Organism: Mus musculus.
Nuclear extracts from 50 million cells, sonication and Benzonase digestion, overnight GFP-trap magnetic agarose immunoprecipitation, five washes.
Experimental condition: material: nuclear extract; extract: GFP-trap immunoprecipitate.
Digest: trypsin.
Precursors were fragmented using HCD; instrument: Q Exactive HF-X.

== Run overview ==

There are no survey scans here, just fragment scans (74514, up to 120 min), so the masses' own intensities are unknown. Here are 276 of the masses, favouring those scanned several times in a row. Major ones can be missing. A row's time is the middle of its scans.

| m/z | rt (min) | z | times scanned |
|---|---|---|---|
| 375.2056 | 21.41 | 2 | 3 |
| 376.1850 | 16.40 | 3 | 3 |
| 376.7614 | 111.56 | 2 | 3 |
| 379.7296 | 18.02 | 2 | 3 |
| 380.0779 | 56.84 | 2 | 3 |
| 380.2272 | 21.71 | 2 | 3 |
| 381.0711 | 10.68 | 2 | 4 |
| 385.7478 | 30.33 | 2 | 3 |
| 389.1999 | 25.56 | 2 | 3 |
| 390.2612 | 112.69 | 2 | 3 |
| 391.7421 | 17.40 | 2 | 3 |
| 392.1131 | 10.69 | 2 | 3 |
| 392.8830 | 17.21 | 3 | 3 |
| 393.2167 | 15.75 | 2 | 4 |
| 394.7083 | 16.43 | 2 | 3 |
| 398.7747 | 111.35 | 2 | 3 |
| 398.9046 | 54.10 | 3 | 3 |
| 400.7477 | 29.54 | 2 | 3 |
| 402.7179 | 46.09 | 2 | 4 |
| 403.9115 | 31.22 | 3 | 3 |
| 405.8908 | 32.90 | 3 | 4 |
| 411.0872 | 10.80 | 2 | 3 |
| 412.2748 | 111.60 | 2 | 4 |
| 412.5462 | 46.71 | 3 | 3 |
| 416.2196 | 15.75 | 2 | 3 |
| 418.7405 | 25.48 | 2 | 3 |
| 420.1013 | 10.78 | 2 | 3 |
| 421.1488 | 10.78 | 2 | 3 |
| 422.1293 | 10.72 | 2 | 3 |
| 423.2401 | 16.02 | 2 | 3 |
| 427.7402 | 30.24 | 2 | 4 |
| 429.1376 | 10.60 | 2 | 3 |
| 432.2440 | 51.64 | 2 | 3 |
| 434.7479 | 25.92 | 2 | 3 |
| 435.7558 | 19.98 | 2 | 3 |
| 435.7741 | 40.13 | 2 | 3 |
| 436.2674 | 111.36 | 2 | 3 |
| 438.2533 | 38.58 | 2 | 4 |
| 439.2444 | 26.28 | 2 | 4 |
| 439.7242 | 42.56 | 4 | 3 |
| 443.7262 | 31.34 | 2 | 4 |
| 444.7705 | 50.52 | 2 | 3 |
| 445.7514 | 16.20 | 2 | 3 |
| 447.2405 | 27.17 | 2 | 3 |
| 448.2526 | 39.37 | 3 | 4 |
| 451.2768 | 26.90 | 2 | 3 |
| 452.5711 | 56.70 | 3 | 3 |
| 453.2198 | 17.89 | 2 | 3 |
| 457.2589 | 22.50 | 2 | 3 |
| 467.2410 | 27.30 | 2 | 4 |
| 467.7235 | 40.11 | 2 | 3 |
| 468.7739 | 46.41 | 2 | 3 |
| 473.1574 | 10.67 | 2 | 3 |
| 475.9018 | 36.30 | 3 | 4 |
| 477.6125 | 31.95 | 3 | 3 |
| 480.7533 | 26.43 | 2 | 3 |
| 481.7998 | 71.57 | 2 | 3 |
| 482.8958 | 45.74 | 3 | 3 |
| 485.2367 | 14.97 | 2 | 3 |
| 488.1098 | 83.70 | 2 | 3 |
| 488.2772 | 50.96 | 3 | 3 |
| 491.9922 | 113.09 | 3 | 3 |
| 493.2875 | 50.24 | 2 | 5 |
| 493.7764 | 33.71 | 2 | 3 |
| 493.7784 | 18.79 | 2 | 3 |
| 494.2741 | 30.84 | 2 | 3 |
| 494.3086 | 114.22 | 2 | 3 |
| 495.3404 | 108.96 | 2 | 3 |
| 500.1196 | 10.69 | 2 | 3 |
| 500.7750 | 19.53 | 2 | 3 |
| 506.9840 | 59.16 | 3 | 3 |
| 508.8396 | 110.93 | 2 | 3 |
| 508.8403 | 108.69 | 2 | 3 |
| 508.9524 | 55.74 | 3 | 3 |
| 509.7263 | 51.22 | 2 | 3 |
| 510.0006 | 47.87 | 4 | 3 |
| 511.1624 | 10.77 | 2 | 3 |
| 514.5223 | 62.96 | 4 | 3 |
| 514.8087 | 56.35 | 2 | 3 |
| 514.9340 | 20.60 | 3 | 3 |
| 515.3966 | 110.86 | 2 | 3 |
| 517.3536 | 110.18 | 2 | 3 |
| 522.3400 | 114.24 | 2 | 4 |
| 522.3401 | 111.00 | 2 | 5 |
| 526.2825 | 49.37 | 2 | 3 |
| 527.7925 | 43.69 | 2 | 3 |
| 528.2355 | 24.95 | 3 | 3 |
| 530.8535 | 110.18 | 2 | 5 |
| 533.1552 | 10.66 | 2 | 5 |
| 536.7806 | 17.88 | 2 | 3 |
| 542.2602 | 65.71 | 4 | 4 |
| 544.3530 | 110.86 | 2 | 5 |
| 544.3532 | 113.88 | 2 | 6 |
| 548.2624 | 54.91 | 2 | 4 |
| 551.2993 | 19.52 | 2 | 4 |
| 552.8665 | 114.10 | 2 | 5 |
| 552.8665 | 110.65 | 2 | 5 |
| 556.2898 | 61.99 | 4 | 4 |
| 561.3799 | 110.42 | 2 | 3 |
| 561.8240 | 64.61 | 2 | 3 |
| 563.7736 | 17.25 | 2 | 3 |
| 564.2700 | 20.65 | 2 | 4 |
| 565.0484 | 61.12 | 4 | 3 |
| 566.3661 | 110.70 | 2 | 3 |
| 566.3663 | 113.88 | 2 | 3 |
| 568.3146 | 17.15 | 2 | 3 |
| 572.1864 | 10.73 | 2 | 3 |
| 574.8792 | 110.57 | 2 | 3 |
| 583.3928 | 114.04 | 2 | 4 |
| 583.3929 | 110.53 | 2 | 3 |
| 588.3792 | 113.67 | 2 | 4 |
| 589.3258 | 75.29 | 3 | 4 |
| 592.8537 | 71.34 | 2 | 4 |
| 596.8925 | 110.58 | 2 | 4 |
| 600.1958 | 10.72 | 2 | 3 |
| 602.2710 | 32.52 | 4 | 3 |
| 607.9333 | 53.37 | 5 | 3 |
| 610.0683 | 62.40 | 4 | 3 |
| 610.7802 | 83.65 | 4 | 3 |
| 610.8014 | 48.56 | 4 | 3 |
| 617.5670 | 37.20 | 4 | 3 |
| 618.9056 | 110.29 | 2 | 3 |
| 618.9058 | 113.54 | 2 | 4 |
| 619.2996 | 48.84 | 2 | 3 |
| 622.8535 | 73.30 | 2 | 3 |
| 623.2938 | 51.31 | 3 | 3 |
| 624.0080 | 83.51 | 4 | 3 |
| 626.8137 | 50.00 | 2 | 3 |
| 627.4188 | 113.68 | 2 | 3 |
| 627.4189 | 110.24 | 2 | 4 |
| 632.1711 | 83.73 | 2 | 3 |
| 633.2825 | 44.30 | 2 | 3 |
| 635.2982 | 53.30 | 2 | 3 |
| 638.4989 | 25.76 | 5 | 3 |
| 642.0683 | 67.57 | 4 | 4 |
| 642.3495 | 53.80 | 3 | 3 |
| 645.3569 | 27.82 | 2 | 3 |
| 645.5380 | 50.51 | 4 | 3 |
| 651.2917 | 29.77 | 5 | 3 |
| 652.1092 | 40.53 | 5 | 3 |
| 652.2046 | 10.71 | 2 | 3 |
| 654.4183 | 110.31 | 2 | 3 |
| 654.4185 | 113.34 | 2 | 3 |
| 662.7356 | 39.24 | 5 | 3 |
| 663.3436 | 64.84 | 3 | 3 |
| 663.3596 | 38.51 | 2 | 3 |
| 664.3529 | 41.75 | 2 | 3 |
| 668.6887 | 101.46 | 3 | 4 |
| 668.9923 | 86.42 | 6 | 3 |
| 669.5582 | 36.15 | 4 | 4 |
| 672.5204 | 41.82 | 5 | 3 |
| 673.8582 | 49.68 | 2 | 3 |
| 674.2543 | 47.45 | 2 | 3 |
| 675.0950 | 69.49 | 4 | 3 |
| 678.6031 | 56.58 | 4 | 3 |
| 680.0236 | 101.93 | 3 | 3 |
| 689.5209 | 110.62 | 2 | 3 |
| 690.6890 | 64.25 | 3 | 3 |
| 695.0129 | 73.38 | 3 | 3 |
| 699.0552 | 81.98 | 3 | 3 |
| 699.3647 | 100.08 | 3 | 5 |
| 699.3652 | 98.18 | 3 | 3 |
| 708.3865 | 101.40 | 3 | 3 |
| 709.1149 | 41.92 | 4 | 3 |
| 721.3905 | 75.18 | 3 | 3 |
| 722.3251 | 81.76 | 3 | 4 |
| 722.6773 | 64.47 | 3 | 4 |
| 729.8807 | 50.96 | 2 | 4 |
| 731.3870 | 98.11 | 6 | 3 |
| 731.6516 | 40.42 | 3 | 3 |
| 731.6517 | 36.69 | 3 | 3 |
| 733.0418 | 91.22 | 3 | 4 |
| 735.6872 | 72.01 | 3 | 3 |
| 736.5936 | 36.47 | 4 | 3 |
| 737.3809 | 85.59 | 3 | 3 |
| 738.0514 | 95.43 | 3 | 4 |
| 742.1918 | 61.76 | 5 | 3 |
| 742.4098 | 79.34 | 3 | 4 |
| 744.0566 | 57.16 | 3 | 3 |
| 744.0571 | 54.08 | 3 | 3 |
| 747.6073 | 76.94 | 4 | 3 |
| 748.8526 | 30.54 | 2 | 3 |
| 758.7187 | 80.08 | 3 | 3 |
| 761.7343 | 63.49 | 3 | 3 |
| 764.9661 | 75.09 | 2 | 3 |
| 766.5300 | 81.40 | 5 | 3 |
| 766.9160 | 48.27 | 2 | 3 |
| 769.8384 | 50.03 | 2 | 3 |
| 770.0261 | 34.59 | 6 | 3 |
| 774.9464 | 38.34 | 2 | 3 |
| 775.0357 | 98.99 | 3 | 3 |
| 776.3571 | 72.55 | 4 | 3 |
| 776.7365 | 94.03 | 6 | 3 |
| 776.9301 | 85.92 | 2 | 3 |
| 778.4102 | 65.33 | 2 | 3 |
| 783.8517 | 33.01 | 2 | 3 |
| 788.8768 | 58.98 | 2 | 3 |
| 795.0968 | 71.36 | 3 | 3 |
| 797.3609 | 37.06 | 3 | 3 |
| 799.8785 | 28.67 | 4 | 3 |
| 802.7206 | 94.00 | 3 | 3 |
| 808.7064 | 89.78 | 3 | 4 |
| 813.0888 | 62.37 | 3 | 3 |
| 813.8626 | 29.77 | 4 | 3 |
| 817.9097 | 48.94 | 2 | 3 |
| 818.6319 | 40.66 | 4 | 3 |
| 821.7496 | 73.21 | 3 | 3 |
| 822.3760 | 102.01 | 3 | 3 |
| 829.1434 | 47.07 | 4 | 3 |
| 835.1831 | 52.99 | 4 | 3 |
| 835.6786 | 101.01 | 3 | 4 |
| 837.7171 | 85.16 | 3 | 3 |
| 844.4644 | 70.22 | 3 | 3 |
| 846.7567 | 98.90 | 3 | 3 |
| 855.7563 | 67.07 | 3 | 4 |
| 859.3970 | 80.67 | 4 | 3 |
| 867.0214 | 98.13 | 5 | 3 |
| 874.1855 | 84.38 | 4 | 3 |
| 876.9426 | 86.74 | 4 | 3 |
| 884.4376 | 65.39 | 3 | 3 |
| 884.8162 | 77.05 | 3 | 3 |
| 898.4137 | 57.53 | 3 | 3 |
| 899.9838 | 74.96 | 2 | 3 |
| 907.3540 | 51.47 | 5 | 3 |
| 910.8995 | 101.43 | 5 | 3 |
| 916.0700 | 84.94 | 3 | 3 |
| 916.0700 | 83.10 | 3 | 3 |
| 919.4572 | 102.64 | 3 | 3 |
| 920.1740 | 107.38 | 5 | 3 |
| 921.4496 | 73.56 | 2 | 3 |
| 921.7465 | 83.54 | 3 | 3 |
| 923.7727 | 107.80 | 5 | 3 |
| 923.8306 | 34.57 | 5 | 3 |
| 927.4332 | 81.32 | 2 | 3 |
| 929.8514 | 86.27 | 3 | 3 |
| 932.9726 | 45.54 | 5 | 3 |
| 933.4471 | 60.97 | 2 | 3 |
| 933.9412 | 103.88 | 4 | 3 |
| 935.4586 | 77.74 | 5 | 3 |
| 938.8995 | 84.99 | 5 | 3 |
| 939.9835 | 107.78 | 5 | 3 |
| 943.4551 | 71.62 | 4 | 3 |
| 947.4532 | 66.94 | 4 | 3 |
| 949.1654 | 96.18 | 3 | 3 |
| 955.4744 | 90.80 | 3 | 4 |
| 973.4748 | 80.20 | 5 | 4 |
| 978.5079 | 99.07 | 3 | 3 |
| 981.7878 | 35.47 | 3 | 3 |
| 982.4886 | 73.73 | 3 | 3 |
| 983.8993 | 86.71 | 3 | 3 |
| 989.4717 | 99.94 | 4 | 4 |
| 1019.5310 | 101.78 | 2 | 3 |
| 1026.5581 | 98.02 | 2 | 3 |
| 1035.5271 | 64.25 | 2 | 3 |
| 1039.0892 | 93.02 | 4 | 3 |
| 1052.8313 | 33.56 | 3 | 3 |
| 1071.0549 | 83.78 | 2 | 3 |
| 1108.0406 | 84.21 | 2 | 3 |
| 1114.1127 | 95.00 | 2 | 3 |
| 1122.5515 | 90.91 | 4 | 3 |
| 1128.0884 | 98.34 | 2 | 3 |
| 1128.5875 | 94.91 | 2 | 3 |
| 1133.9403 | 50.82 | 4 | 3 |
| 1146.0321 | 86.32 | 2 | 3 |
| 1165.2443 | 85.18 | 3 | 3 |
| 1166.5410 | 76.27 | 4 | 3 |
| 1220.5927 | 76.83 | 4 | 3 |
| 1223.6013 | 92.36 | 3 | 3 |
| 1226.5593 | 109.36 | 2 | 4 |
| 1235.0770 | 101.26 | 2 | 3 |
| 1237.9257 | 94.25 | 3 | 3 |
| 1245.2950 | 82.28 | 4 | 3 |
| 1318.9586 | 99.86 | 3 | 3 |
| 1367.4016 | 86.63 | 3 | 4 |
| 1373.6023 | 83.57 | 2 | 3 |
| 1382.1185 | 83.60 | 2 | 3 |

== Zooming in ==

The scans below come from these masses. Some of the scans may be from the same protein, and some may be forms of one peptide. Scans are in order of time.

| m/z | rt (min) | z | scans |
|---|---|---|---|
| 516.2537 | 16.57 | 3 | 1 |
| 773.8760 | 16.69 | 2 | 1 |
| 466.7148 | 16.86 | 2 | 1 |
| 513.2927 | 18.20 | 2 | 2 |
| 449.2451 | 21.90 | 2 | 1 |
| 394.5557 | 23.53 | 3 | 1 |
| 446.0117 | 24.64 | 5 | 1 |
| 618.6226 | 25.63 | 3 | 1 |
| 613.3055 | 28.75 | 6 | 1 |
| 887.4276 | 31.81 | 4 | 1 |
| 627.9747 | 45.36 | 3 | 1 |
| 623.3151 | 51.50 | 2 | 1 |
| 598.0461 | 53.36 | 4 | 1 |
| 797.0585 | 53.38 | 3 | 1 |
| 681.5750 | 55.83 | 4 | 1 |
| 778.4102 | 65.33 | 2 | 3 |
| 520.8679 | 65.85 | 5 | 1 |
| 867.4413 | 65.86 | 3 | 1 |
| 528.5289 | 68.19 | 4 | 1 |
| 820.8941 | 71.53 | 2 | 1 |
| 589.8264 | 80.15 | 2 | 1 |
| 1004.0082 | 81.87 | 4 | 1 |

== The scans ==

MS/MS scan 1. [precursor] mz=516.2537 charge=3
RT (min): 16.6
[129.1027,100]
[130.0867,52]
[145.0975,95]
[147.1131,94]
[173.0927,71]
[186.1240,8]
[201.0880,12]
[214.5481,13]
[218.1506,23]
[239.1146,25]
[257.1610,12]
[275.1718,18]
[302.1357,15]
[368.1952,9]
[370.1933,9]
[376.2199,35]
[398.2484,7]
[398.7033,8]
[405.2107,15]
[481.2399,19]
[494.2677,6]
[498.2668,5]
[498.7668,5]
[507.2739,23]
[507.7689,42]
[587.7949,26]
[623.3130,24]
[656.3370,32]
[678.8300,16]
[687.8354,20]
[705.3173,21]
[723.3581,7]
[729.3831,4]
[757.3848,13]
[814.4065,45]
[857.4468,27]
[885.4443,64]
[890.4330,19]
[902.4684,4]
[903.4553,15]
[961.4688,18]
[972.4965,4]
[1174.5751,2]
Fragment annotation: 129.1027 y1-H2O | 130.0867 y1-NH3 | 145.0975 a2 | 147.1131 y1 | 173.0927 b2 | 186.1240 y2-H2O | 201.0880 AE internal | 257.1610 AGK internal | 302.1357 b3 | 405.2107 y5 | 481.2399 y11²⁺ | 587.7949 y14²⁺ | 623.3130 y15²⁺ | 678.8300 y16-H2O²⁺ | 687.8354 y16²⁺ | 705.3173 y8 | 723.3581 y17²⁺ | 890.4330 y10 | 961.4688 y11 | 1174.5751 y14
Possible identities: {"TAEAGGVAGKGQDGSGGK": "confident, 99%"}
Protein: Poly [ADP-ribose] polymerase (Parp1, Q921K2)

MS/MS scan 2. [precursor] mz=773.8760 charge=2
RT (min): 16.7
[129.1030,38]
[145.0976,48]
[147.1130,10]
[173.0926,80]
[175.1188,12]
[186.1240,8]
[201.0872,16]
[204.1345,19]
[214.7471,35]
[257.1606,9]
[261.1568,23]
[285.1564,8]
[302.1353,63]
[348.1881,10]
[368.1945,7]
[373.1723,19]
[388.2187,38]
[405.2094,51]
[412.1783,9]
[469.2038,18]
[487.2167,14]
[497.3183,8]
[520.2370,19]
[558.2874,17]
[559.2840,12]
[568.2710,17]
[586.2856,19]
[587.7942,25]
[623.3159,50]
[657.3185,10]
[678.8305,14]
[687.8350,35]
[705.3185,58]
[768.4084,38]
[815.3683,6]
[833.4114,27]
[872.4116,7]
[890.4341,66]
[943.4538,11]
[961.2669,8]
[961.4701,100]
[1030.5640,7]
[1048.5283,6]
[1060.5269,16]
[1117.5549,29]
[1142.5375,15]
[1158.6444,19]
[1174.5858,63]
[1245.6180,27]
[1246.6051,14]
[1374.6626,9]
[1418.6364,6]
Same neutral mass as scan 1, at another charge and at about the same time. Shared peaks include that scan's y5, y8, y10, y11, y14, y14²⁺, y15²⁺ and y16²⁺.
Fragment annotation: 129.1030 y1-H2O | 145.0976 a2 | 147.1130 y1 | 173.0926 b2 | 186.1240 y2-H2O | 201.0872 AE internal | 204.1345 y2 | 257.1606 AGK internal | 261.1568 y3 | 285.1564 AGGV internal | 302.1353 b3 | 348.1881 y4 | 373.1723 b4 | 405.2094 y5 | 469.2038 b6-H2O | 487.2167 b6 | 520.2370 y6 | 558.2874 a7 | 559.2840 y13²⁺ | 568.2710 b7-H2O | 586.2856 b7 | 587.7942 y14²⁺ | 623.3159 y15²⁺ | 657.3185 b8 | 678.8305 y16-H2O²⁺ | 687.8350 y16²⁺ | 705.3185 y8 | 833.4114 y9 | 890.4341 y10 | 943.4538 y11-H2O | 961.4701 y11 | 1117.5549 y13 | 1142.5375 b13 | 1174.5858 y14 | 1245.6180 y15 | 1374.6626 y16
Possible identities: {"TAEAGGVAGKGQDGSGGK": "confident, 99%"}
Protein: Poly [ADP-ribose] polymerase (Parp1, Q921K2)

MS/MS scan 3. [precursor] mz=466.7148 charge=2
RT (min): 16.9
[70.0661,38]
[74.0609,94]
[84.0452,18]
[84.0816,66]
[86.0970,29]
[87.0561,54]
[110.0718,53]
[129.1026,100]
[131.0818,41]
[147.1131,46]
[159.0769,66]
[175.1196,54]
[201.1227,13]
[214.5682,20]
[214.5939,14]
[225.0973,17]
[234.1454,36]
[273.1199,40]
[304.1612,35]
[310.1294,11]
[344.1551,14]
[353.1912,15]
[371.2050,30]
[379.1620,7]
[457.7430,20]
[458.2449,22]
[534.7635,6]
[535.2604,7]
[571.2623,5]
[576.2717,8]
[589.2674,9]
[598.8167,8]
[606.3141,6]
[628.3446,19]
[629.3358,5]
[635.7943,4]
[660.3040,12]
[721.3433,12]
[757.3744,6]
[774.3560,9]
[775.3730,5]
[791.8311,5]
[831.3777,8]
Fragment annotation: 74.0609 a1 | 84.0816 imm(K-NH3) | 87.0561 imm(N) | 110.0718 imm(H) | 129.1026 y1-H2O | 131.0818 a2 | 147.1131 y1 | 159.0769 b2 | 225.0973 HS internal | 234.1454 y2 | 273.1199 b3 | 344.1551 b4 | 353.1912 y3-H2O | 371.2050 y3 | 571.2623 y4-H2O | 774.3560 y6 | 831.3777 y7
Possible identities: {"TGNAW[Dioxidation]HSK": "fairly confident, 90%"}
Protein: Poly [ADP-ribose] polymerase (Parp1, Q921K2)

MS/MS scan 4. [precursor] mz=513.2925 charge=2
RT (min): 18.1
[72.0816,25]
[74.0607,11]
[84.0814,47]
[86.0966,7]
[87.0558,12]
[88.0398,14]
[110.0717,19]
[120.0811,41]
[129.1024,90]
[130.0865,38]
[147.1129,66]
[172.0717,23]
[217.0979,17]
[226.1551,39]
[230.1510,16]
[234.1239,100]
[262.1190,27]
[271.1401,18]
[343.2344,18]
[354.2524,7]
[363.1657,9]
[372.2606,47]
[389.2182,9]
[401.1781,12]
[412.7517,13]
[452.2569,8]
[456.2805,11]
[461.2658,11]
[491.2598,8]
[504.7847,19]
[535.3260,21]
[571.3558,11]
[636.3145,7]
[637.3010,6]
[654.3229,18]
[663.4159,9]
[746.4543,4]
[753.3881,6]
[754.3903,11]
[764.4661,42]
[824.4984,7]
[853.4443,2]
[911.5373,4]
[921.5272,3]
Fragment annotation: 74.0607 imm(T) | 84.0814 imm(K-NH3) | 87.0558 a1 | 120.0811 imm(F) | 129.1024 y1-H2O | 130.0865 y1-NH3 | 147.1129 y1 | 226.1551 PK internal | 230.1510 TK internal | 234.1239 a2 | 262.1190 b2 | 354.2524 y3-H2O | 363.1657 b3 | 372.2606 y3 | 389.2182 KYP internal | 491.2598 b4 | 504.7847 precursor-NH3²⁺ | 535.3260 y4 | 636.3145 b5-H2O | 637.3010 b5-NH3 | 654.3229 b5 | 663.4159 y5 | 746.4543 y6-H2O | 764.4661 y6 | 911.5373 y7
Possible identities: {"NFTKYPKK": "confident, 99%"}
Protein: Poly [ADP-ribose] polymerase (Parp1, Q921K2)

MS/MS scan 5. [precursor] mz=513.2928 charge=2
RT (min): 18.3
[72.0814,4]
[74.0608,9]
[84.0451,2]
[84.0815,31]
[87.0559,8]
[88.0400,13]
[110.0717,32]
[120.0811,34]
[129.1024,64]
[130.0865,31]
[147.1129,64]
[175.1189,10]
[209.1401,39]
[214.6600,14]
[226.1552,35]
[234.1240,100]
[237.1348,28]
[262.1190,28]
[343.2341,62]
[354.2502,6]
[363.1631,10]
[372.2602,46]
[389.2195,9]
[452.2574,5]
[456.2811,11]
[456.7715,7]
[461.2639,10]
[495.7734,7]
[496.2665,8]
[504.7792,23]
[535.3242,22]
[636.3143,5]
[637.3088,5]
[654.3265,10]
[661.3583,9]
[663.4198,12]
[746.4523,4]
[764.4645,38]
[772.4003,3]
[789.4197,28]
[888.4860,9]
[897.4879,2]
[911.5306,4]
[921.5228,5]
The same precursor as scan 4 and at about the same time. Shared peaks include scan 4's b3, b5, y1, y3, y4, y5, y6 and y7.
Fragment annotation: 74.0608 imm(T) | 84.0815 imm(K-NH3) | 87.0559 a1 | 120.0811 imm(F) | 129.1024 y1-H2O | 130.0865 y1-NH3 | 147.1129 y1 | 226.1552 PK internal | 234.1240 a2 | 262.1190 b2 | 354.2502 y3-H2O | 363.1631 b3 | 372.2602 y3 | 389.2195 KYP internal | 504.7792 precursor-NH3²⁺ | 535.3242 y4 | 636.3143 b5-H2O | 654.3265 b5 | 663.4198 y5 | 746.4523 y6-H2O | 764.4645 y6 | 911.5306 y7
Possible identities: {"NFTKYPKK": "confident, 99%"}
Protein: Poly [ADP-ribose] polymerase (Parp1, Q921K2)

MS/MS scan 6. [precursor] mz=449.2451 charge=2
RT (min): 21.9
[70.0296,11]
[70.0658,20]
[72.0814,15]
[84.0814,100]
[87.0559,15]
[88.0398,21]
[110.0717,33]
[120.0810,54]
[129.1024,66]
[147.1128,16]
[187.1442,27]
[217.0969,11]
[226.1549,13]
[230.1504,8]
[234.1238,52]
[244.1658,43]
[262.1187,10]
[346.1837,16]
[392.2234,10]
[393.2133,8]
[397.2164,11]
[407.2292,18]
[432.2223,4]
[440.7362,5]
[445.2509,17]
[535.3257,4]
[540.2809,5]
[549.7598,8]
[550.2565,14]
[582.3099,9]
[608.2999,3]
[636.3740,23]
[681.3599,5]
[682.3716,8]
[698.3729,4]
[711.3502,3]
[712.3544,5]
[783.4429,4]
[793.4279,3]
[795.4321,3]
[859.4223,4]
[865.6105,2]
Compared with scan 4, this peptide measures about 128.09 Da lighter. Shared peaks include scan 4's b2 and y1. Shifted by that mass: scan 4's y3 to 244.1658 (y2 here), y4 to 407.2292 (y3 here), y5 to 535.3257 (y4 here), y6 to 636.3740 (y5 here), y7 to 783.4429 (y6 here).
Fragment annotation: 70.0658 imm(P) | 84.0814 imm(K-NH3) | 87.0559 a1 | 120.0810 imm(F) | 129.1024 y1-H2O | 147.1128 y1 | 226.1549 y2-H2O | 234.1238 a2 | 244.1658 y2 | 262.1187 b2 | 392.2234 y6²⁺ | 393.2133 TKY internal | 407.2292 y3 | 440.7362 precursor-NH3²⁺ | 535.3257 y4 | 540.2809 FTKY internal | 636.3740 y5 | 783.4429 y6
Possible identities: {"NFTKYPK": "confident, 99%"}
Protein: Poly [ADP-ribose] polymerase (Parp1, Q921K2)

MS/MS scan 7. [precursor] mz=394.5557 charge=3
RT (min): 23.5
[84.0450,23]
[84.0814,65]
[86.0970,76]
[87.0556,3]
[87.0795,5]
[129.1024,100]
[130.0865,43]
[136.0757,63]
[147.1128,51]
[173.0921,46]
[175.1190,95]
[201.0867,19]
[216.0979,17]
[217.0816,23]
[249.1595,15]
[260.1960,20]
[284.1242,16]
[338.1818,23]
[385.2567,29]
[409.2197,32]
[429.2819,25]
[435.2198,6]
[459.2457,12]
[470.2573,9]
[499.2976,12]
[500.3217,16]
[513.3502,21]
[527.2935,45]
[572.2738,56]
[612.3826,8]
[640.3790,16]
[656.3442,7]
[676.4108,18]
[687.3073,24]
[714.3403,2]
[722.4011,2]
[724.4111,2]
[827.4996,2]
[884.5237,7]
Fragment annotation: 84.0450 imm(E-H2O) | 84.0814 imm(K-NH3) | 129.1024 y1-H2O | 130.0865 y1-NH3 | 147.1128 y1 | 173.0921 a2 | 201.0867 b2 | 429.2819 y4 | 500.3217 y5 | 827.4996 y8 | 884.5237 y9
Possible identities: {"AEPGEVVAPKGK": "confident, 99%"}
Protein: Poly [ADP-ribose] polymerase (Parp1, Q921K2)

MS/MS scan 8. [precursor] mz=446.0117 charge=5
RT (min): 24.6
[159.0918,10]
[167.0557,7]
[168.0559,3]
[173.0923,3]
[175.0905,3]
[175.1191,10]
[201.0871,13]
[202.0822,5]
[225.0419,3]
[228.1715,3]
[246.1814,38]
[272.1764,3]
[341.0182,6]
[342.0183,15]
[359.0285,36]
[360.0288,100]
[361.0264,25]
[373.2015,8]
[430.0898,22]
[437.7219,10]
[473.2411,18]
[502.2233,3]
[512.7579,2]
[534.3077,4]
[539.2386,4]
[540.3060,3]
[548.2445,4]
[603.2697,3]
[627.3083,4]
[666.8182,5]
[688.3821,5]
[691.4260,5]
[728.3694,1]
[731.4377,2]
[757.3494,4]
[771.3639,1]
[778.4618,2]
Fragment annotation: 159.0918 imm(W) | 175.1191 y1 | 202.0822 GSG internal | 373.2015 y6²⁺ | 437.7219 y7²⁺ | 473.2411 y8²⁺ | 502.2233 b4 | 539.2386 b11-H2O²⁺ | 548.2445 b11²⁺ | 603.2697 b5 | 666.8182 y12²⁺ | 728.3694 y6-NH3 | 757.3494 b7
Possible identities: {"TERDTPGHGSGWAETPRTDR": "fairly confident, 90%"}
Protein: Splicing factor 3B subunit 1 (Sf3b1, Q99NB9)

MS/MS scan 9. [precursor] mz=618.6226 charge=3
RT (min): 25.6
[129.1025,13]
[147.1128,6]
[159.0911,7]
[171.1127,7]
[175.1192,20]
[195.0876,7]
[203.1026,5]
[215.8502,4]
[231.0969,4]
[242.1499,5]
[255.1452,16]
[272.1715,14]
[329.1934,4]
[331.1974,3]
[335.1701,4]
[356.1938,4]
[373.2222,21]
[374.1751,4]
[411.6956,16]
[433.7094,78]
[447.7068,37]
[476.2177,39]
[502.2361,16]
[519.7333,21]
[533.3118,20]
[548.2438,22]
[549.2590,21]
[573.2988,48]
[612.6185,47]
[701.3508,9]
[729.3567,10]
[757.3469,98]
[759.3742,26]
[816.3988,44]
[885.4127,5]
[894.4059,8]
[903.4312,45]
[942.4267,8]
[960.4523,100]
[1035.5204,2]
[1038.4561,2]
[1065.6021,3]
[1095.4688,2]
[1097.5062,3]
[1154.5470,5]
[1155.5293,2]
Relative to scan 8, the neutral mass is about 372.18 Da lighter. Recurring here: that scan's b7, b11²⁺ and y1. Shifted by that mass: that scan's b5 to 231.0969 (b2 here).
Fragment annotation: 159.0911 imm(W) | 175.1192 y1 | 195.0876 GH internal | 203.1026 a2 | 231.0969 b2 | 255.1452 y2-NH3 | 272.1715 y2 | 356.1938 y3-NH3 | 373.2222 y3 | 447.7068 b8²⁺ | 476.2177 b9²⁺ | 519.7333 b10²⁺ | 548.2438 b11²⁺ | 549.2590 y10²⁺ | 573.2988 y5 | 612.6185 precursor-H2O³⁺ | 729.3567 a7 | 757.3469 b7 | 759.3742 y6 | 816.3988 y7 | 885.4127 y8-H2O | 894.4059 b8 | 903.4312 y8 | 960.4523 y9 | 1038.4561 b10 | 1097.5062 y10
Possible identities: {"TERDTPGHGSGWAETPR": "confident, 99%"}
Protein: Splicing factor 3B subunit 1 (Sf3b1, Q99NB9)

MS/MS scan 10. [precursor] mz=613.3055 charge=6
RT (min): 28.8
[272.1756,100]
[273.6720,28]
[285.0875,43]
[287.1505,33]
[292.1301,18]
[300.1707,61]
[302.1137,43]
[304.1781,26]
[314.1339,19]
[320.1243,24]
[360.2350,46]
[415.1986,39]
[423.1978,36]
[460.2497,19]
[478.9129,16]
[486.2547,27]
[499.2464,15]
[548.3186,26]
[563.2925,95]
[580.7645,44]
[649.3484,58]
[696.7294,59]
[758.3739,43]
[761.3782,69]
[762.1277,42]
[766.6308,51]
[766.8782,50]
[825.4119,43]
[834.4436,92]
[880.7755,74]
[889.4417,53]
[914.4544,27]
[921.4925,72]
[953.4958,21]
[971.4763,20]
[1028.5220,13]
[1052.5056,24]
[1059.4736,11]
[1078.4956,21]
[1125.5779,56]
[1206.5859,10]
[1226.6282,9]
Fragment annotation: 272.1756 a2 | 300.1707 b2 | 302.1137 WD internal | 314.1339 DPT internal | 415.1986 b3 | 423.1978 TPSH internal | 478.9129 y15³⁺ | 486.2547 y10²⁺ | 548.3186 y5 | 563.2925 y12²⁺ | 758.3739 y24³⁺ | 834.4436 y9 | 880.7755 y29³⁺ | 914.4544 y30³⁺ | 953.4958 y10-H2O | 1028.5220 y11 | 1125.5779 y12 | 1226.6282 y13
Possible identities: {"IWDPTPSHTPAGAATPGRGDTPGHATPGHGGATSSARK": "fairly confident, 90%"}
Protein: Splicing factor 3B subunit 1 (Sf3b1, Q99NB9)

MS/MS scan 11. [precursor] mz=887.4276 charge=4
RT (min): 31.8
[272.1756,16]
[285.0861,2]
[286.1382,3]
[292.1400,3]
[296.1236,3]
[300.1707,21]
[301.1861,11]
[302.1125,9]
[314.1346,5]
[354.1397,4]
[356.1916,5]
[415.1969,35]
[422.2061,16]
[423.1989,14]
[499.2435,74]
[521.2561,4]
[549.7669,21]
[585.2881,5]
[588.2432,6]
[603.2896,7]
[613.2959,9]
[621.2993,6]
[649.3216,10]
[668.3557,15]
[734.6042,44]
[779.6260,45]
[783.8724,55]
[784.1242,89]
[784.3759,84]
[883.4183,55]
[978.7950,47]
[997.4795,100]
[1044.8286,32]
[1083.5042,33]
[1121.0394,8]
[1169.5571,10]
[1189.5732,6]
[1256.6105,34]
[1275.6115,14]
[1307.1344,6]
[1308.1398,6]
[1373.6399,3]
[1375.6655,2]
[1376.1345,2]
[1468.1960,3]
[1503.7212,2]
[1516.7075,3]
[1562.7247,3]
Against scan 10, this peptide measures about 128.11 Da lighter. The peaks in common include scan 10's b2 and b3. Moved by the same mass, divided by the ion's charge: scan 10's y10²⁺ to 422.2061 (y9²⁺ here), y12 to 997.4795 (y11 here), y12²⁺ to 499.2435 (y11²⁺ here).
Fragment annotation: 272.1756 a2 | 286.1382 TPS internal | 292.1400 PGH internal | 296.1236 DPT-H2O internal | 300.1707 b2 | 302.1125 WD internal | 314.1346 DPT internal | 415.1969 b3 | 422.2061 y9²⁺ | 423.1989 TPSH internal | 499.2435 y11²⁺ | 521.2561 y17³⁺ | 549.7669 y12²⁺ | 585.2881 y13²⁺ | 613.2959 b5 | 621.2993 PTPSHT internal | 649.3216 y7 | 883.4183 y10-NH3 | 978.7950 y32³⁺ | 997.4795 y11 | 1044.8286 y34³⁺ | 1083.5042 b22-H2O²⁺ | 1121.0394 b23²⁺ | 1169.5571 y13 | 1189.5732 b24²⁺ | 1256.6105 y28²⁺ | 1275.6115 b26²⁺ | 1307.1344 y29²⁺ | 1375.6655 y30²⁺ | 1503.7212 b15
Possible identities: {"IWDPTPSHTPAGAATPGRGDTPGHATPGHGGATSSAR": "fairly confident, 90%"}
Protein: Splicing factor 3B subunit 1 (Sf3b1, Q99NB9)

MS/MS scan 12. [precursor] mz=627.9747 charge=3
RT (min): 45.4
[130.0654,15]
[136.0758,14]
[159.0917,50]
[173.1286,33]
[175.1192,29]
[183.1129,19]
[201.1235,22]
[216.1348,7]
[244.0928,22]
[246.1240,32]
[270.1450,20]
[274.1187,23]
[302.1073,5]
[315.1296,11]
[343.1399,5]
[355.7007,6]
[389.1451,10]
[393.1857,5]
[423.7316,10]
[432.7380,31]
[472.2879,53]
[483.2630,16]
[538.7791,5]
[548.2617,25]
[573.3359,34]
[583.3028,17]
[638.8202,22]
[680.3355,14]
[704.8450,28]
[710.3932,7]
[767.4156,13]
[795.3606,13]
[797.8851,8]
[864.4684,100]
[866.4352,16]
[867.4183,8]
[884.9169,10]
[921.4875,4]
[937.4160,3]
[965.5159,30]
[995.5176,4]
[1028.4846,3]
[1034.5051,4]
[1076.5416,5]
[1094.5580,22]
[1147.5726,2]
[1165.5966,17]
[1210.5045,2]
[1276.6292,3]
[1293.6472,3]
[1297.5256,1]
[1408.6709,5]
Fragment annotation: 159.0917 imm(W) | 173.1286 a2 | 175.1192 y1 | 183.1129 b2-H2O | 201.1235 b2 | 244.0928 DQ internal | 246.1240 SW-CO internal | 270.1450 b3-H2O | 274.1187 SW internal | 315.1296 DQA internal | 355.7007 y6²⁺ | 389.1451 SWD internal | 393.1857 TPGH internal | 423.7316 y8-H2O²⁺ | 432.7380 y8²⁺ | 472.2879 y4 | 483.2630 y9²⁺ | 538.7791 y10-H2O²⁺ | 573.3359 y5 | 583.3028 y11²⁺ | 638.8202 y12-NH3²⁺ | 704.8450 y13²⁺ | 710.3932 y6 | 767.4156 y7 | 797.8851 y14²⁺ | 864.4684 y8 | 884.9169 y16²⁺ | 965.5159 y9 | 1076.5416 y10-H2O | 1094.5580 y10 | 1165.5966 y11 | 1276.6292 y12-NH3 | 1293.6472 y12 | 1408.6709 y13
Possible identities: {"LSSWDQAETPGHTPSLR": "confident, 99%"}
Protein: Splicing factor 3B subunit 1 (Sf3b1, Q99NB9)

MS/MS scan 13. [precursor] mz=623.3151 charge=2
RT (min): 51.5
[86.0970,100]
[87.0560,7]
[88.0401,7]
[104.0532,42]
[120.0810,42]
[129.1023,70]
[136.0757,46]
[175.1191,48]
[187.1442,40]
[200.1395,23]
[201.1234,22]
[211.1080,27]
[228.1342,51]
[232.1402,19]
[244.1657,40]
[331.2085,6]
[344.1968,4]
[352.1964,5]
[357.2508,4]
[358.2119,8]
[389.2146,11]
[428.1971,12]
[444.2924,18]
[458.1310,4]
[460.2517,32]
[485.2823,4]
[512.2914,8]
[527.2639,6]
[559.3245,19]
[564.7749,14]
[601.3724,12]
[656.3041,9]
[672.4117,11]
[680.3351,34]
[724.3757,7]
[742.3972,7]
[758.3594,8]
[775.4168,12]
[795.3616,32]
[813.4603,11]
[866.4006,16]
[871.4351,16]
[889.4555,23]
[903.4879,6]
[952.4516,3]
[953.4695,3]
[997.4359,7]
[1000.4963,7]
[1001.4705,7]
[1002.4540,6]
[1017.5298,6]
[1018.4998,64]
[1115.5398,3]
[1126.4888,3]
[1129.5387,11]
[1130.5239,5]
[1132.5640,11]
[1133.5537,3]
Fragment annotation: 86.0970 imm(L/I) | 87.0560 imm(N) | 88.0401 imm(D) | 175.1191 y1 | 200.1395 a2 | 211.1080 b2-NH3 | 228.1342 b2 | 232.1402 y2 | 331.2085 y3 | 444.2924 y4 | 559.3245 y5 | 564.7749 y10-H2O²⁺ | 775.4168 y7 | 889.4555 y8 | 1000.4963 y9-H2O | 1001.4705 y9-NH3 | 1018.4998 y9 | 1129.5387 y10-NH3
Possible identities: {"VQENCIDLVGR": "confident, 99%"}
Protein: Splicing factor 3B subunit 1 (Sf3b1, Q99NB9)
Likely co-fragmented peptide: SKPGAAMVEMADGYAVDR, 3+, precursor 623.29. Ions: 389.2146 y3 | 460.2517 y4 | 680.3351 y6 | 742.3972 b8 | 795.3616 y7 | 866.4006 y8 | 871.4351 b9 | 997.4359 y9 | 1126.4888 y10

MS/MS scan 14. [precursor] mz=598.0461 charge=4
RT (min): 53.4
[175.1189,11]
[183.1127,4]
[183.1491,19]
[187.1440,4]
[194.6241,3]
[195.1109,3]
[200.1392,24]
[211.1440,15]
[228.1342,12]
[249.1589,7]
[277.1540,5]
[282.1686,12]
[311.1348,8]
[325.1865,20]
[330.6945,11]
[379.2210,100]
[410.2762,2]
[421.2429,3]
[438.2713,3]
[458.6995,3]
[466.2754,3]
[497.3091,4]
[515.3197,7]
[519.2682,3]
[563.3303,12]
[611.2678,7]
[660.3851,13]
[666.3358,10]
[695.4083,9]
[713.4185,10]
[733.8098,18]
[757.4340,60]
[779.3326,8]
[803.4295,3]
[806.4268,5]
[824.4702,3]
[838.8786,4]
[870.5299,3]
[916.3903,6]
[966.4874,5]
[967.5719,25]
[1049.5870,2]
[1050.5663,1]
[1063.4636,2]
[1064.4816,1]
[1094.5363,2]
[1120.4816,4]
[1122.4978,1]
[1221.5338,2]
Fragment annotation: 175.1189 y1 | 249.1589 b5-H2O²⁺ | 458.6995 y7²⁺ | 497.3091 b5-H2O | 515.3197 b5 | 611.2678 y10²⁺ | 695.4083 b7-H2O | 713.4185 b7 | 733.8098 y13²⁺ | 779.3326 y6 | 838.8786 y15²⁺ | 916.3903 y7 | 1063.4636 y8 | 1120.4816 y9 | 1221.5338 y10
Possible identities: {"KLTATPTPLGGMTGFHMQTEDR": "fairly confident, 90%"}
Protein: Splicing factor 3B subunit 1 (Sf3b1, Q99NB9)
Likely co-fragmented peptide: NLPLPPPPPPR, 2+, precursor 597.85. Ions: 228.1342 b2 | 325.1865 b3 | 438.2713 b4 | 466.2754 y4 | 563.3303 y5 | 660.3851 y6 | 757.4340 y7 | 967.5719 y9

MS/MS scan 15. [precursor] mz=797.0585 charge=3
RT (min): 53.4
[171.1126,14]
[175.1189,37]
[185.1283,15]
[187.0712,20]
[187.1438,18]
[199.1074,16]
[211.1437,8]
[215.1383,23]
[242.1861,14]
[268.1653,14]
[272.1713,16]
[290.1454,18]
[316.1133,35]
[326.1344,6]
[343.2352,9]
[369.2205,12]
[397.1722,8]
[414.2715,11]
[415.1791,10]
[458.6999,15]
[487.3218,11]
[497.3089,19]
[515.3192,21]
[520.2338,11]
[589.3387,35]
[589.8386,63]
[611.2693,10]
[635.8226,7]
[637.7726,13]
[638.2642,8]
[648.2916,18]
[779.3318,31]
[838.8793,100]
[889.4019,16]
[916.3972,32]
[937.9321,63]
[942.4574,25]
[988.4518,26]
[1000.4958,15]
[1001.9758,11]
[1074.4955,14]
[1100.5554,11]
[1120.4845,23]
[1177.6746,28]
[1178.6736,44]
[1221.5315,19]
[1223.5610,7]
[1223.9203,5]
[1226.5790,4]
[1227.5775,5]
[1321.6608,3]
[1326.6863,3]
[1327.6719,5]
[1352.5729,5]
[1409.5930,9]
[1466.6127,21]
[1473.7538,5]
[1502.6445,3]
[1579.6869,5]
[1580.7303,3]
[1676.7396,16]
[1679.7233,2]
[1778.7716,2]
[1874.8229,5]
Same neutral mass as scan 14, in a different charge state and at about the same time. Shared peaks include scan 14's y1, y6, y7, y7²⁺, y9, y10, y10²⁺ and y15²⁺.
Fragment annotation: 171.1126 LG internal | 175.1189 y1 | 187.1438 LT-CO internal | 199.1074 TP internal | 211.1437 PL internal | 215.1383 LT internal | 242.1861 b2 | 268.1653 PLG internal | 290.1454 y2 | 343.2352 b3 | 414.2715 b4 | 458.6999 y7²⁺ | 487.3218 a5 | 497.3089 b5-H2O | 515.3192 b5 | 520.2338 y4 | 611.2693 y10²⁺ | 648.2916 y5 | 779.3318 y6 | 838.8793 y15²⁺ | 889.4019 y16²⁺ | 916.3972 y7 | 937.9321 y17²⁺ | 988.4518 y18²⁺ | 1074.4955 y20²⁺ | 1120.4845 y9 | 1221.5315 y10 | 1352.5729 y11 | 1409.5930 y12 | 1466.6127 y13 | 1579.6869 y14 | 1676.7396 y15
Possible identities: {"KLTATPTPLGGMTGFHMQTEDR": "confident, 98%"}
Protein: Splicing factor 3B subunit 1 (Sf3b1, Q99NB9)

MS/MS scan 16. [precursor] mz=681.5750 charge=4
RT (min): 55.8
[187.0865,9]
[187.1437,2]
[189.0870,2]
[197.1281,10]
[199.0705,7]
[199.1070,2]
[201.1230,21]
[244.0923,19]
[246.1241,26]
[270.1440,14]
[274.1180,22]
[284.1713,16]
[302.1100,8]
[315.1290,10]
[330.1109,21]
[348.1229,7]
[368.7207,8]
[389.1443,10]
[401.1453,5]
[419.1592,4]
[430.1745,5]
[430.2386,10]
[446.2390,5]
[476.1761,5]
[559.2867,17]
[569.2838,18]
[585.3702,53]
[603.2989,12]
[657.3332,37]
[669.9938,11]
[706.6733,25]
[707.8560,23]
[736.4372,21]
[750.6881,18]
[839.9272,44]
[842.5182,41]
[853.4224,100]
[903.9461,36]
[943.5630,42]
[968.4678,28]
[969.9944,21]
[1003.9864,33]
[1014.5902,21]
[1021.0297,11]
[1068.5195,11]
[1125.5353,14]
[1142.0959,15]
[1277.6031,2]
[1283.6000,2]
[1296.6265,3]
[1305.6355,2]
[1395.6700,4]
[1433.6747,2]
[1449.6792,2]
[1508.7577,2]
Compared with scan 12, this peptide measures about 841.37 Da heavier. Shared peaks include scan 12's b2. Moved by the same mass, divided by the ion's charge: that scan's y8²⁺ to 853.4224 (y15²⁺ here), y9²⁺ to 903.9461 (y16²⁺ here), y11²⁺ to 1003.9864 (y18²⁺ here), y13²⁺ to 1125.5353 (y20²⁺ here).
Fragment annotation: 199.1070 TP internal | 201.1230 b2 | 244.0923 DQ internal | 246.1241 SW-CO internal | 270.1440 b3-H2O | 274.1180 SW internal | 315.1290 DQA internal | 389.1443 SWD internal | 430.1745 WDQ internal | 430.2386 y4 | 476.1761 SSWD internal | 559.2867 y5 | 569.2838 y15³⁺ | 657.3332 y11²⁺ | 707.8560 y12²⁺ | 750.6881 y20³⁺ | 853.4224 y15²⁺ | 903.9461 y16²⁺ | 968.4678 y17²⁺ | 1003.9864 y18²⁺ | 1125.5353 y20²⁺ | 1296.6265 y11-NH3
Possible identities: {"LSSWDQAETPGHTPSLRWDETPGR": "fairly confident, 90%"}
Protein: Splicing factor 3B subunit 1 (Sf3b1, Q99NB9)
Likely co-fragmented peptide: ESMATGSIPITVR, 2+, precursor 681.36. Ions: 348.1229 b3 | 419.1592 b4 | 585.3702 y5 | 1014.5902 y10

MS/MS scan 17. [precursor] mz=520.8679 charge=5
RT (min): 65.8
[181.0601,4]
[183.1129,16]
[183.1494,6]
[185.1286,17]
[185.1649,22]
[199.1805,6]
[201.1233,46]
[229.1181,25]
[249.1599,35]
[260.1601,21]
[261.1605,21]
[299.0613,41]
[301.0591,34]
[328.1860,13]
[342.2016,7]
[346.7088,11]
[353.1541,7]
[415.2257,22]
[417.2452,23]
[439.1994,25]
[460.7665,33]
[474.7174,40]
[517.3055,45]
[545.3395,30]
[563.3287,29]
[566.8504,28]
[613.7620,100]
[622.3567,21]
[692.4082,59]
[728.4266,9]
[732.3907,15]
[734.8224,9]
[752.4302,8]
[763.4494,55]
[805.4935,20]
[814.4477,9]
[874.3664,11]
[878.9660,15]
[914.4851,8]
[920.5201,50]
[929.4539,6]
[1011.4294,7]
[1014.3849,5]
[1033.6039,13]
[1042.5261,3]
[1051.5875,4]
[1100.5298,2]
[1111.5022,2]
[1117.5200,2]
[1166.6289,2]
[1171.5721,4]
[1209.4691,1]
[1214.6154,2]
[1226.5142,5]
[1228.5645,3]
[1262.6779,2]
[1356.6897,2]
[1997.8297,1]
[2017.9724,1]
Fragment annotation: 201.1233 DL-CO internal | 229.1181 DL internal | 261.1605 IF internal | 328.1860 VID internal | 342.2016 LEV internal | 346.7088 y5²⁺ | 353.1541 b3 | 417.2452 y3 | 439.1994 b8²⁺ | 460.7665 y7²⁺ | 474.7174 b9²⁺ | 517.3055 y8²⁺ | 545.3395 y4 | 613.7620 b11²⁺ | 622.3567 y10-H2O²⁺ | 692.4082 y5 | 734.8224 b13²⁺ | 805.4935 y6 | 920.5201 y7 | 1033.6039 y8 | 1226.5142 b11
Possible identities: {"NTHATTHNAYDLEVIDIFKIER": "confident, 99%"}
Protein: Poly [ADP-ribose] polymerase (Parp1, Q921K2)

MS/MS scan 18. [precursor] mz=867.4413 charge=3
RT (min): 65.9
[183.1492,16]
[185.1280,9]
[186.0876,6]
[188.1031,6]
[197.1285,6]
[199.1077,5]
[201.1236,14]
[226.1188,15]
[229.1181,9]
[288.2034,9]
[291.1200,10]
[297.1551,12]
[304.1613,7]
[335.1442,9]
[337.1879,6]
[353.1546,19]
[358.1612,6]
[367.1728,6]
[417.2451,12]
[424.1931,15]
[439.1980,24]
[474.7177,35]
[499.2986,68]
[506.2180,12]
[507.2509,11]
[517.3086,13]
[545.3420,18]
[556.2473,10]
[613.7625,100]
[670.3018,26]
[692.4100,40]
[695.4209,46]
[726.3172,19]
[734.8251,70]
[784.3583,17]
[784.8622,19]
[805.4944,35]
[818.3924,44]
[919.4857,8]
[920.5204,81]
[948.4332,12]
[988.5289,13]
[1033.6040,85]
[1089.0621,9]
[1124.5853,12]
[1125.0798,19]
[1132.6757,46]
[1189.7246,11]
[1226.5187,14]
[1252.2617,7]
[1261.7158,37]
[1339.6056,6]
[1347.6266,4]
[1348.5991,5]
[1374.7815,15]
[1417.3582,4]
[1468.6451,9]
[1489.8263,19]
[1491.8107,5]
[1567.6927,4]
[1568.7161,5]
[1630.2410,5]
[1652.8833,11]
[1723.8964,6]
Same neutral mass as scan 17, in a different charge state and at about the same time. Recurring here: that scan's b13²⁺, y3, y4, y5, y6, y7, y8 and y8²⁺.
Fragment annotation: 186.0876 NA internal | 188.1031 a2 | 201.1236 DL-CO internal | 229.1181 DL internal | 304.1613 y2 | 335.1442 b3-H2O | 353.1546 b3 | 358.1612 DLE internal | 417.2451 y3 | 424.1931 b4 | 439.1980 b8²⁺ | 474.7177 b9²⁺ | 517.3086 y8²⁺ | 545.3420 y4 | 556.2473 b10²⁺ | 613.7625 b11²⁺ | 670.3018 b12²⁺ | 692.4100 y5 | 726.3172 b13-NH3²⁺ | 734.8251 b13²⁺ | 784.3583 b14²⁺ | 784.8622 b14²⁺ iso1 | 805.4944 y6 | 919.4857 y15²⁺ | 920.5204 y7 | 948.4332 b9 | 1033.6040 y8 | 1089.0621 y18²⁺ | 1124.5853 y19²⁺ | 1125.0798 y19²⁺ iso1 | 1132.6757 y9 | 1226.5187 b11 | 1261.7158 y10 | 1339.6056 b12 | 1374.7815 y11 | 1468.6451 b13 | 1489.8263 y12 | 1567.6927 b14 | 1652.8833 y13
Possible identities: {"NTHATTHNAYDLEVIDIFKIER": "confident, 99%"}
Protein: Poly [ADP-ribose] polymerase (Parp1, Q921K2)

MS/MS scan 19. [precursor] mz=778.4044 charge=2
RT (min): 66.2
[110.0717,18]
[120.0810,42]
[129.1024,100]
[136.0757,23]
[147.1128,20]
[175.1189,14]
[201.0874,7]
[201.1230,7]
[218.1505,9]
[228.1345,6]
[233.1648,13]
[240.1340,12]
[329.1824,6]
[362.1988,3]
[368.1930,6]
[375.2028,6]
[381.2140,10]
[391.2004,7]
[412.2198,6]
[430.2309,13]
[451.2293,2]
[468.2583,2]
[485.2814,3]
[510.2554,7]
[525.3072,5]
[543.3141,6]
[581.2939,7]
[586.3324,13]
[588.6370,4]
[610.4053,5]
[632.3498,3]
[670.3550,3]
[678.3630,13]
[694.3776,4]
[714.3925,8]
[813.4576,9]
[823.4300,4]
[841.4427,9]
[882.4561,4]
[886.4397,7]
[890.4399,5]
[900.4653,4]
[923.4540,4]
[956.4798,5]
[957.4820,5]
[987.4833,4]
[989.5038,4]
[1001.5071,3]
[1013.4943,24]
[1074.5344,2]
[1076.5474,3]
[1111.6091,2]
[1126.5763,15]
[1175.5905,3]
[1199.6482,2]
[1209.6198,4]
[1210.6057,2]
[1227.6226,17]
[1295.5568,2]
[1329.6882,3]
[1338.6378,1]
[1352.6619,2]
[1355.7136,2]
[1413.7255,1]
Fragment annotation: 120.0810 imm(F) | 129.1024 y1-H2O | 136.0757 imm(Y) | 147.1128 y1 | 201.0874 b2 | 201.1230 y2-NH3 | 218.1505 y2 | 329.1824 b3 | 381.2140 y3 | 412.2198 b4-H2O | 430.2309 b4 | 510.2554 y4 | 525.3072 b5-H2O | 543.3141 b5 | 581.2939 y5 | 678.3630 y12²⁺ | 694.3776 y6 | 823.4300 y7-H2O | 841.4427 y7 | 956.4798 y8 | 957.4820 y8 iso1 | 1013.4943 y9 | 1126.5763 y10 | 1175.5905 b11 | 1209.6198 y11-H2O | 1210.6057 y11-NH3 | 1227.6226 y11 | 1355.7136 y12
Possible identities: {"AEKTLGDFLAEYAK": "confident, 99%"}
Protein: Poly [ADP-ribose] polymerase (Parp1, Q921K2)

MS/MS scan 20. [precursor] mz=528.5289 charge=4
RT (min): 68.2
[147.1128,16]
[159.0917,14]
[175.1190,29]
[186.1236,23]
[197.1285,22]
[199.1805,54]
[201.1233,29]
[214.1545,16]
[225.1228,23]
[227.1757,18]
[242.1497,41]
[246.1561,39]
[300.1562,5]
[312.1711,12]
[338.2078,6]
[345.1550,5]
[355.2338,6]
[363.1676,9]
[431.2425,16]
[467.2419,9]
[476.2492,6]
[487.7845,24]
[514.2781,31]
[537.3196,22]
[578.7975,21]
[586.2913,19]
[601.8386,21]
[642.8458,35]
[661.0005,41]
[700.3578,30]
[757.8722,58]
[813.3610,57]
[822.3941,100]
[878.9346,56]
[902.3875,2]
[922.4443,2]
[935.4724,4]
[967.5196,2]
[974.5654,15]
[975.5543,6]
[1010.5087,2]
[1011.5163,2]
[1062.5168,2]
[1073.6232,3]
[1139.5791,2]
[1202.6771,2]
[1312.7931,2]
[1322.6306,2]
Fragment annotation: 159.0917 imm(W) | 175.1190 y1 | 199.1805 LL-CO internal | 214.1545 a2 | 225.1228 b2-NH3 | 227.1757 LL internal | 242.1497 b2 | 338.2078 b3-NH3 | 355.2338 b3 | 467.2419 y10³⁺ | 514.2781 y7²⁺ | 578.7975 y8²⁺ | 586.2913 b10²⁺ | 642.8458 y9²⁺ | 700.3578 y10²⁺ | 757.8722 y11²⁺ | 822.3941 y12²⁺ | 878.9346 y13²⁺ | 935.4724 y14²⁺
Possible identities: {"LQLLEDDKESRYWIFR": "confident, 99%"}
Protein: Poly [ADP-ribose] polymerase (Parp1, Q921K2)

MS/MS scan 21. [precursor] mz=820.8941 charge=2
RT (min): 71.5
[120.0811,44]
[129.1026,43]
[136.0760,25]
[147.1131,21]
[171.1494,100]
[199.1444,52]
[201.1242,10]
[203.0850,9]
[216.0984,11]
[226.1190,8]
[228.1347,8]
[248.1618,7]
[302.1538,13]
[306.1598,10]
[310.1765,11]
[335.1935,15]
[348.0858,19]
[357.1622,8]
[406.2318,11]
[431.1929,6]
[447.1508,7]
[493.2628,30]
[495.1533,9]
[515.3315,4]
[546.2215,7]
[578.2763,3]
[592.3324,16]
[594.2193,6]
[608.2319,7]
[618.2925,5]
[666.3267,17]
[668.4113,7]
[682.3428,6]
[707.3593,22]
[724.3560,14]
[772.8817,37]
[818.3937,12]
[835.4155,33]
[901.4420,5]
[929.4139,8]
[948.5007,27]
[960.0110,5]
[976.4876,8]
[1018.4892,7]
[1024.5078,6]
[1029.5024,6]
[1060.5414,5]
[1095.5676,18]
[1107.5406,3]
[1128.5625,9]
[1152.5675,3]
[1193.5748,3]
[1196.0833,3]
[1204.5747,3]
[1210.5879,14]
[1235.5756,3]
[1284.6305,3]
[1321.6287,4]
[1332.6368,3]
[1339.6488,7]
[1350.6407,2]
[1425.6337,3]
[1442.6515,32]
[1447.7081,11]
Fragment annotation: 120.0811 imm(F) | 129.1026 y1-H2O | 147.1131 y1 | 171.1494 a2 | 199.1444 b2 | 203.0850 VC internal | 248.1618 y2 | 302.1538 b3 | 335.1935 y3 | 348.0858 CED internal | 406.2318 y4 | 431.1929 b4 | 493.2628 y5 | 495.1533 CEDF internal | 546.2215 b5 | 592.3324 y6 | 707.3593 y7 | 818.3937 y8-NH3 | 835.4155 y8 | 948.5007 y9 | 1095.5676 y10 | 1193.5748 y11-NH3 | 1210.5879 y11 | 1235.5756 b11 | 1321.6287 y12-H2O | 1339.6488 y12 | 1425.6337 y13-NH3 | 1442.6515 y13
Possible identities: {"VVCEDFLQDVSASTK": "confident, 99%"}
Protein: Poly [ADP-ribose] polymerase (Parp1, Q921K2)

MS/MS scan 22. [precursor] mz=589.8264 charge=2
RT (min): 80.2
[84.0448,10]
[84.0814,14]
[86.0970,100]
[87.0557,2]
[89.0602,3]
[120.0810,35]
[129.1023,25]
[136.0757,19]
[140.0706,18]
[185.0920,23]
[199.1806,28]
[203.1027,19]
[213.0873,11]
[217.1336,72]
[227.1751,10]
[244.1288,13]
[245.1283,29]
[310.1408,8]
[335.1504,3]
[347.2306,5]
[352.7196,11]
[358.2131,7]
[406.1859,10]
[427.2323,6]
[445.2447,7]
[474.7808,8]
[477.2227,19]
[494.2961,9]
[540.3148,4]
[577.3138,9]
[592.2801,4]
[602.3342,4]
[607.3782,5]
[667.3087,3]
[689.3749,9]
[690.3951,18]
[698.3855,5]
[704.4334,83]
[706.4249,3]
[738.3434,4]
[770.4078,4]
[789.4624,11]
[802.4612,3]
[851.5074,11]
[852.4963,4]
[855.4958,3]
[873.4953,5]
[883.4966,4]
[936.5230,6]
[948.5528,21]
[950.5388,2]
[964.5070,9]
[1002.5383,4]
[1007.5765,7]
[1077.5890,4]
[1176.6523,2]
Fragment annotation: 84.0448 imm(E-H2O) | 84.0814 imm(K-NH3) | 86.0970 imm(L/I) | 120.0810 imm(F) | 129.1023 y1-H2O | 203.1027 a2 | 213.0873 b2-H2O | 217.1336 PF-CO internal | 245.1283 PF internal | 310.1408 b3-H2O | 347.2306 y3 | 352.7196 y6²⁺ | 358.2131 FPL internal | 445.2447 PLFS internal | 474.7808 y8²⁺ | 494.2961 y4 | 602.3342 PFPLF internal | 607.3782 y5 | 704.4334 y6 | 851.5074 y7 | 948.5528 y8
Possible identities: {"ETPFPLFSIK": "confident, 99%"}
Protein: PHD and RING finger domain-containing protein 1 (Phrf1, A6H619)
Likely co-fragmented peptide: TAAFVLAMLSR, 2+, precursor 590.33. Ions: 244.1288 b3 | 577.3138 y5 | 690.3951 y6 | 789.4624 y7

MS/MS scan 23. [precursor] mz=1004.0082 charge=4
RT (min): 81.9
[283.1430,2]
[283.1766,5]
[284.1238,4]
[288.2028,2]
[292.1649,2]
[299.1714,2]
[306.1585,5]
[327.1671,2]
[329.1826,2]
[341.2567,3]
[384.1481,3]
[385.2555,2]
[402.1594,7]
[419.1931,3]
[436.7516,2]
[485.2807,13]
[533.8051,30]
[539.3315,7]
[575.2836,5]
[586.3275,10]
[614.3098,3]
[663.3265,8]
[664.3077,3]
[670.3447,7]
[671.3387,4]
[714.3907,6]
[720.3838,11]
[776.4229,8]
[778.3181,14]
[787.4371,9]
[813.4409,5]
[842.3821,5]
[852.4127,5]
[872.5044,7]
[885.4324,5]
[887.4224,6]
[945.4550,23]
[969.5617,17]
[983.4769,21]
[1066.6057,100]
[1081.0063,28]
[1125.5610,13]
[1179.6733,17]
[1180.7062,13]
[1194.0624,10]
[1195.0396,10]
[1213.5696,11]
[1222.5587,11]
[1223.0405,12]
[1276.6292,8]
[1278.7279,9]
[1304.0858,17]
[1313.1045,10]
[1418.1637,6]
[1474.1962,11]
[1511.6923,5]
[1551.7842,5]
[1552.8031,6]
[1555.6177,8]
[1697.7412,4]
Fragment annotation: 284.1238 PEG internal | 288.2028 y2 | 292.1649 YK internal | 341.2567 KVL internal | 385.2555 y3 | 436.7516 y8²⁺ | 485.2807 y9²⁺ | 533.8051 y10²⁺ | 575.2836 PEGYK internal | 663.3265 b11²⁺ | 872.5044 y8 | 945.4550 b24³⁺ | 969.5617 y9 | 1066.6057 y10 | 1081.0063 b18²⁺ | 1179.6733 y11 | 1194.0624 b20²⁺ | 1213.5696 b21-H2O²⁺ | 1222.5587 b21²⁺ | 1304.0858 b22²⁺ | 1474.1962 b25²⁺
Possible identities: {"EIDERNRPLSDEELDAMFPEGYKVLPPPAGYVPIR": "fairly confident, 90%"}
Protein: Splicing factor 3B subunit 1 (Sf3b1, Q99NB9)

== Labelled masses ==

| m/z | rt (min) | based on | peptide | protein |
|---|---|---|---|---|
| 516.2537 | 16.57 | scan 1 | TAEAGGVAGKGQDGSGGK | Parp1 |
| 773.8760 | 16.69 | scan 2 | TAEAGGVAGKGQDGSGGK | Parp1 |
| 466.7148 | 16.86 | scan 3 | TGNAW[Dioxidation]HSK | Parp1 |
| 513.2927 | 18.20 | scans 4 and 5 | NFTKYPKK | Parp1 |
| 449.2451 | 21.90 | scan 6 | NFTKYPK | Parp1 |
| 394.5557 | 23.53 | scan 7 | AEPGEVVAPKGK | Parp1 |
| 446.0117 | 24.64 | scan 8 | TERDTPGHGSGWAETPRTDR | Sf3b1 |
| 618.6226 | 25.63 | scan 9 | TERDTPGHGSGWAETPR | Sf3b1 |
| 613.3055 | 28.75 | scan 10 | IWDPTPSHTPAGAATPGRGDTPGHATPGHGGATSSARK | Sf3b1 |
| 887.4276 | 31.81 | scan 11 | IWDPTPSHTPAGAATPGRGDTPGHATPGHGGATSSAR | Sf3b1 |
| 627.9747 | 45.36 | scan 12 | LSSWDQAETPGHTPSLR | Sf3b1 |
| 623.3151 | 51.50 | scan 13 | VQENCIDLVGR | Sf3b1 |
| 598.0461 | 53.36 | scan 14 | KLTATPTPLGGMTGFHMQTEDR | Sf3b1 |
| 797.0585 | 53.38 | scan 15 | KLTATPTPLGGMTGFHMQTEDR | Sf3b1 |
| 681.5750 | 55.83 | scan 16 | LSSWDQAETPGHTPSLRWDETPGR | Sf3b1 |
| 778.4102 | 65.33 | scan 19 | AEKTLGDFLAEYAK | Parp1 |
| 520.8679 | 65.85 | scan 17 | NTHATTHNAYDLEVIDIFKIER | Parp1 |
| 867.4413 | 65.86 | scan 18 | NTHATTHNAYDLEVIDIFKIER | Parp1 |
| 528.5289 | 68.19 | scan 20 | LQLLEDDKESRYWIFR | Parp1 |
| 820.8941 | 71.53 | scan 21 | VVCEDFLQDVSASTK | Parp1 |
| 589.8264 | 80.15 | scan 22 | ETPFPLFSIK | Phrf1 |
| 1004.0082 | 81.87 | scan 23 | EIDERNRPLSDEELDAMFPEGYKVLPPPAGYVPIR | Sf3b1 |

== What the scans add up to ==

- Scans 1, 2, 3, 4, 5, 6, 7, 17, 18, 19, 20 and 21: 9 peptides of Poly [ADP-ribose] polymerase (Parp1, Q921K2). These scans cover residues 88-119, 454-468, 488-499, 572-587, 622-637 and 820-841 of its 1014 residues.
- Scans 8, 9, 10, 11, 12, 13, 14, 15, 16 and 23: 9 peptides of Splicing factor 3B subunit 1 (Sf3b1, Q99NB9). These scans cover residues 215-238, 253-290, 299-318, 391-425, 430-451 and 1031-1041 of its 1304 residues.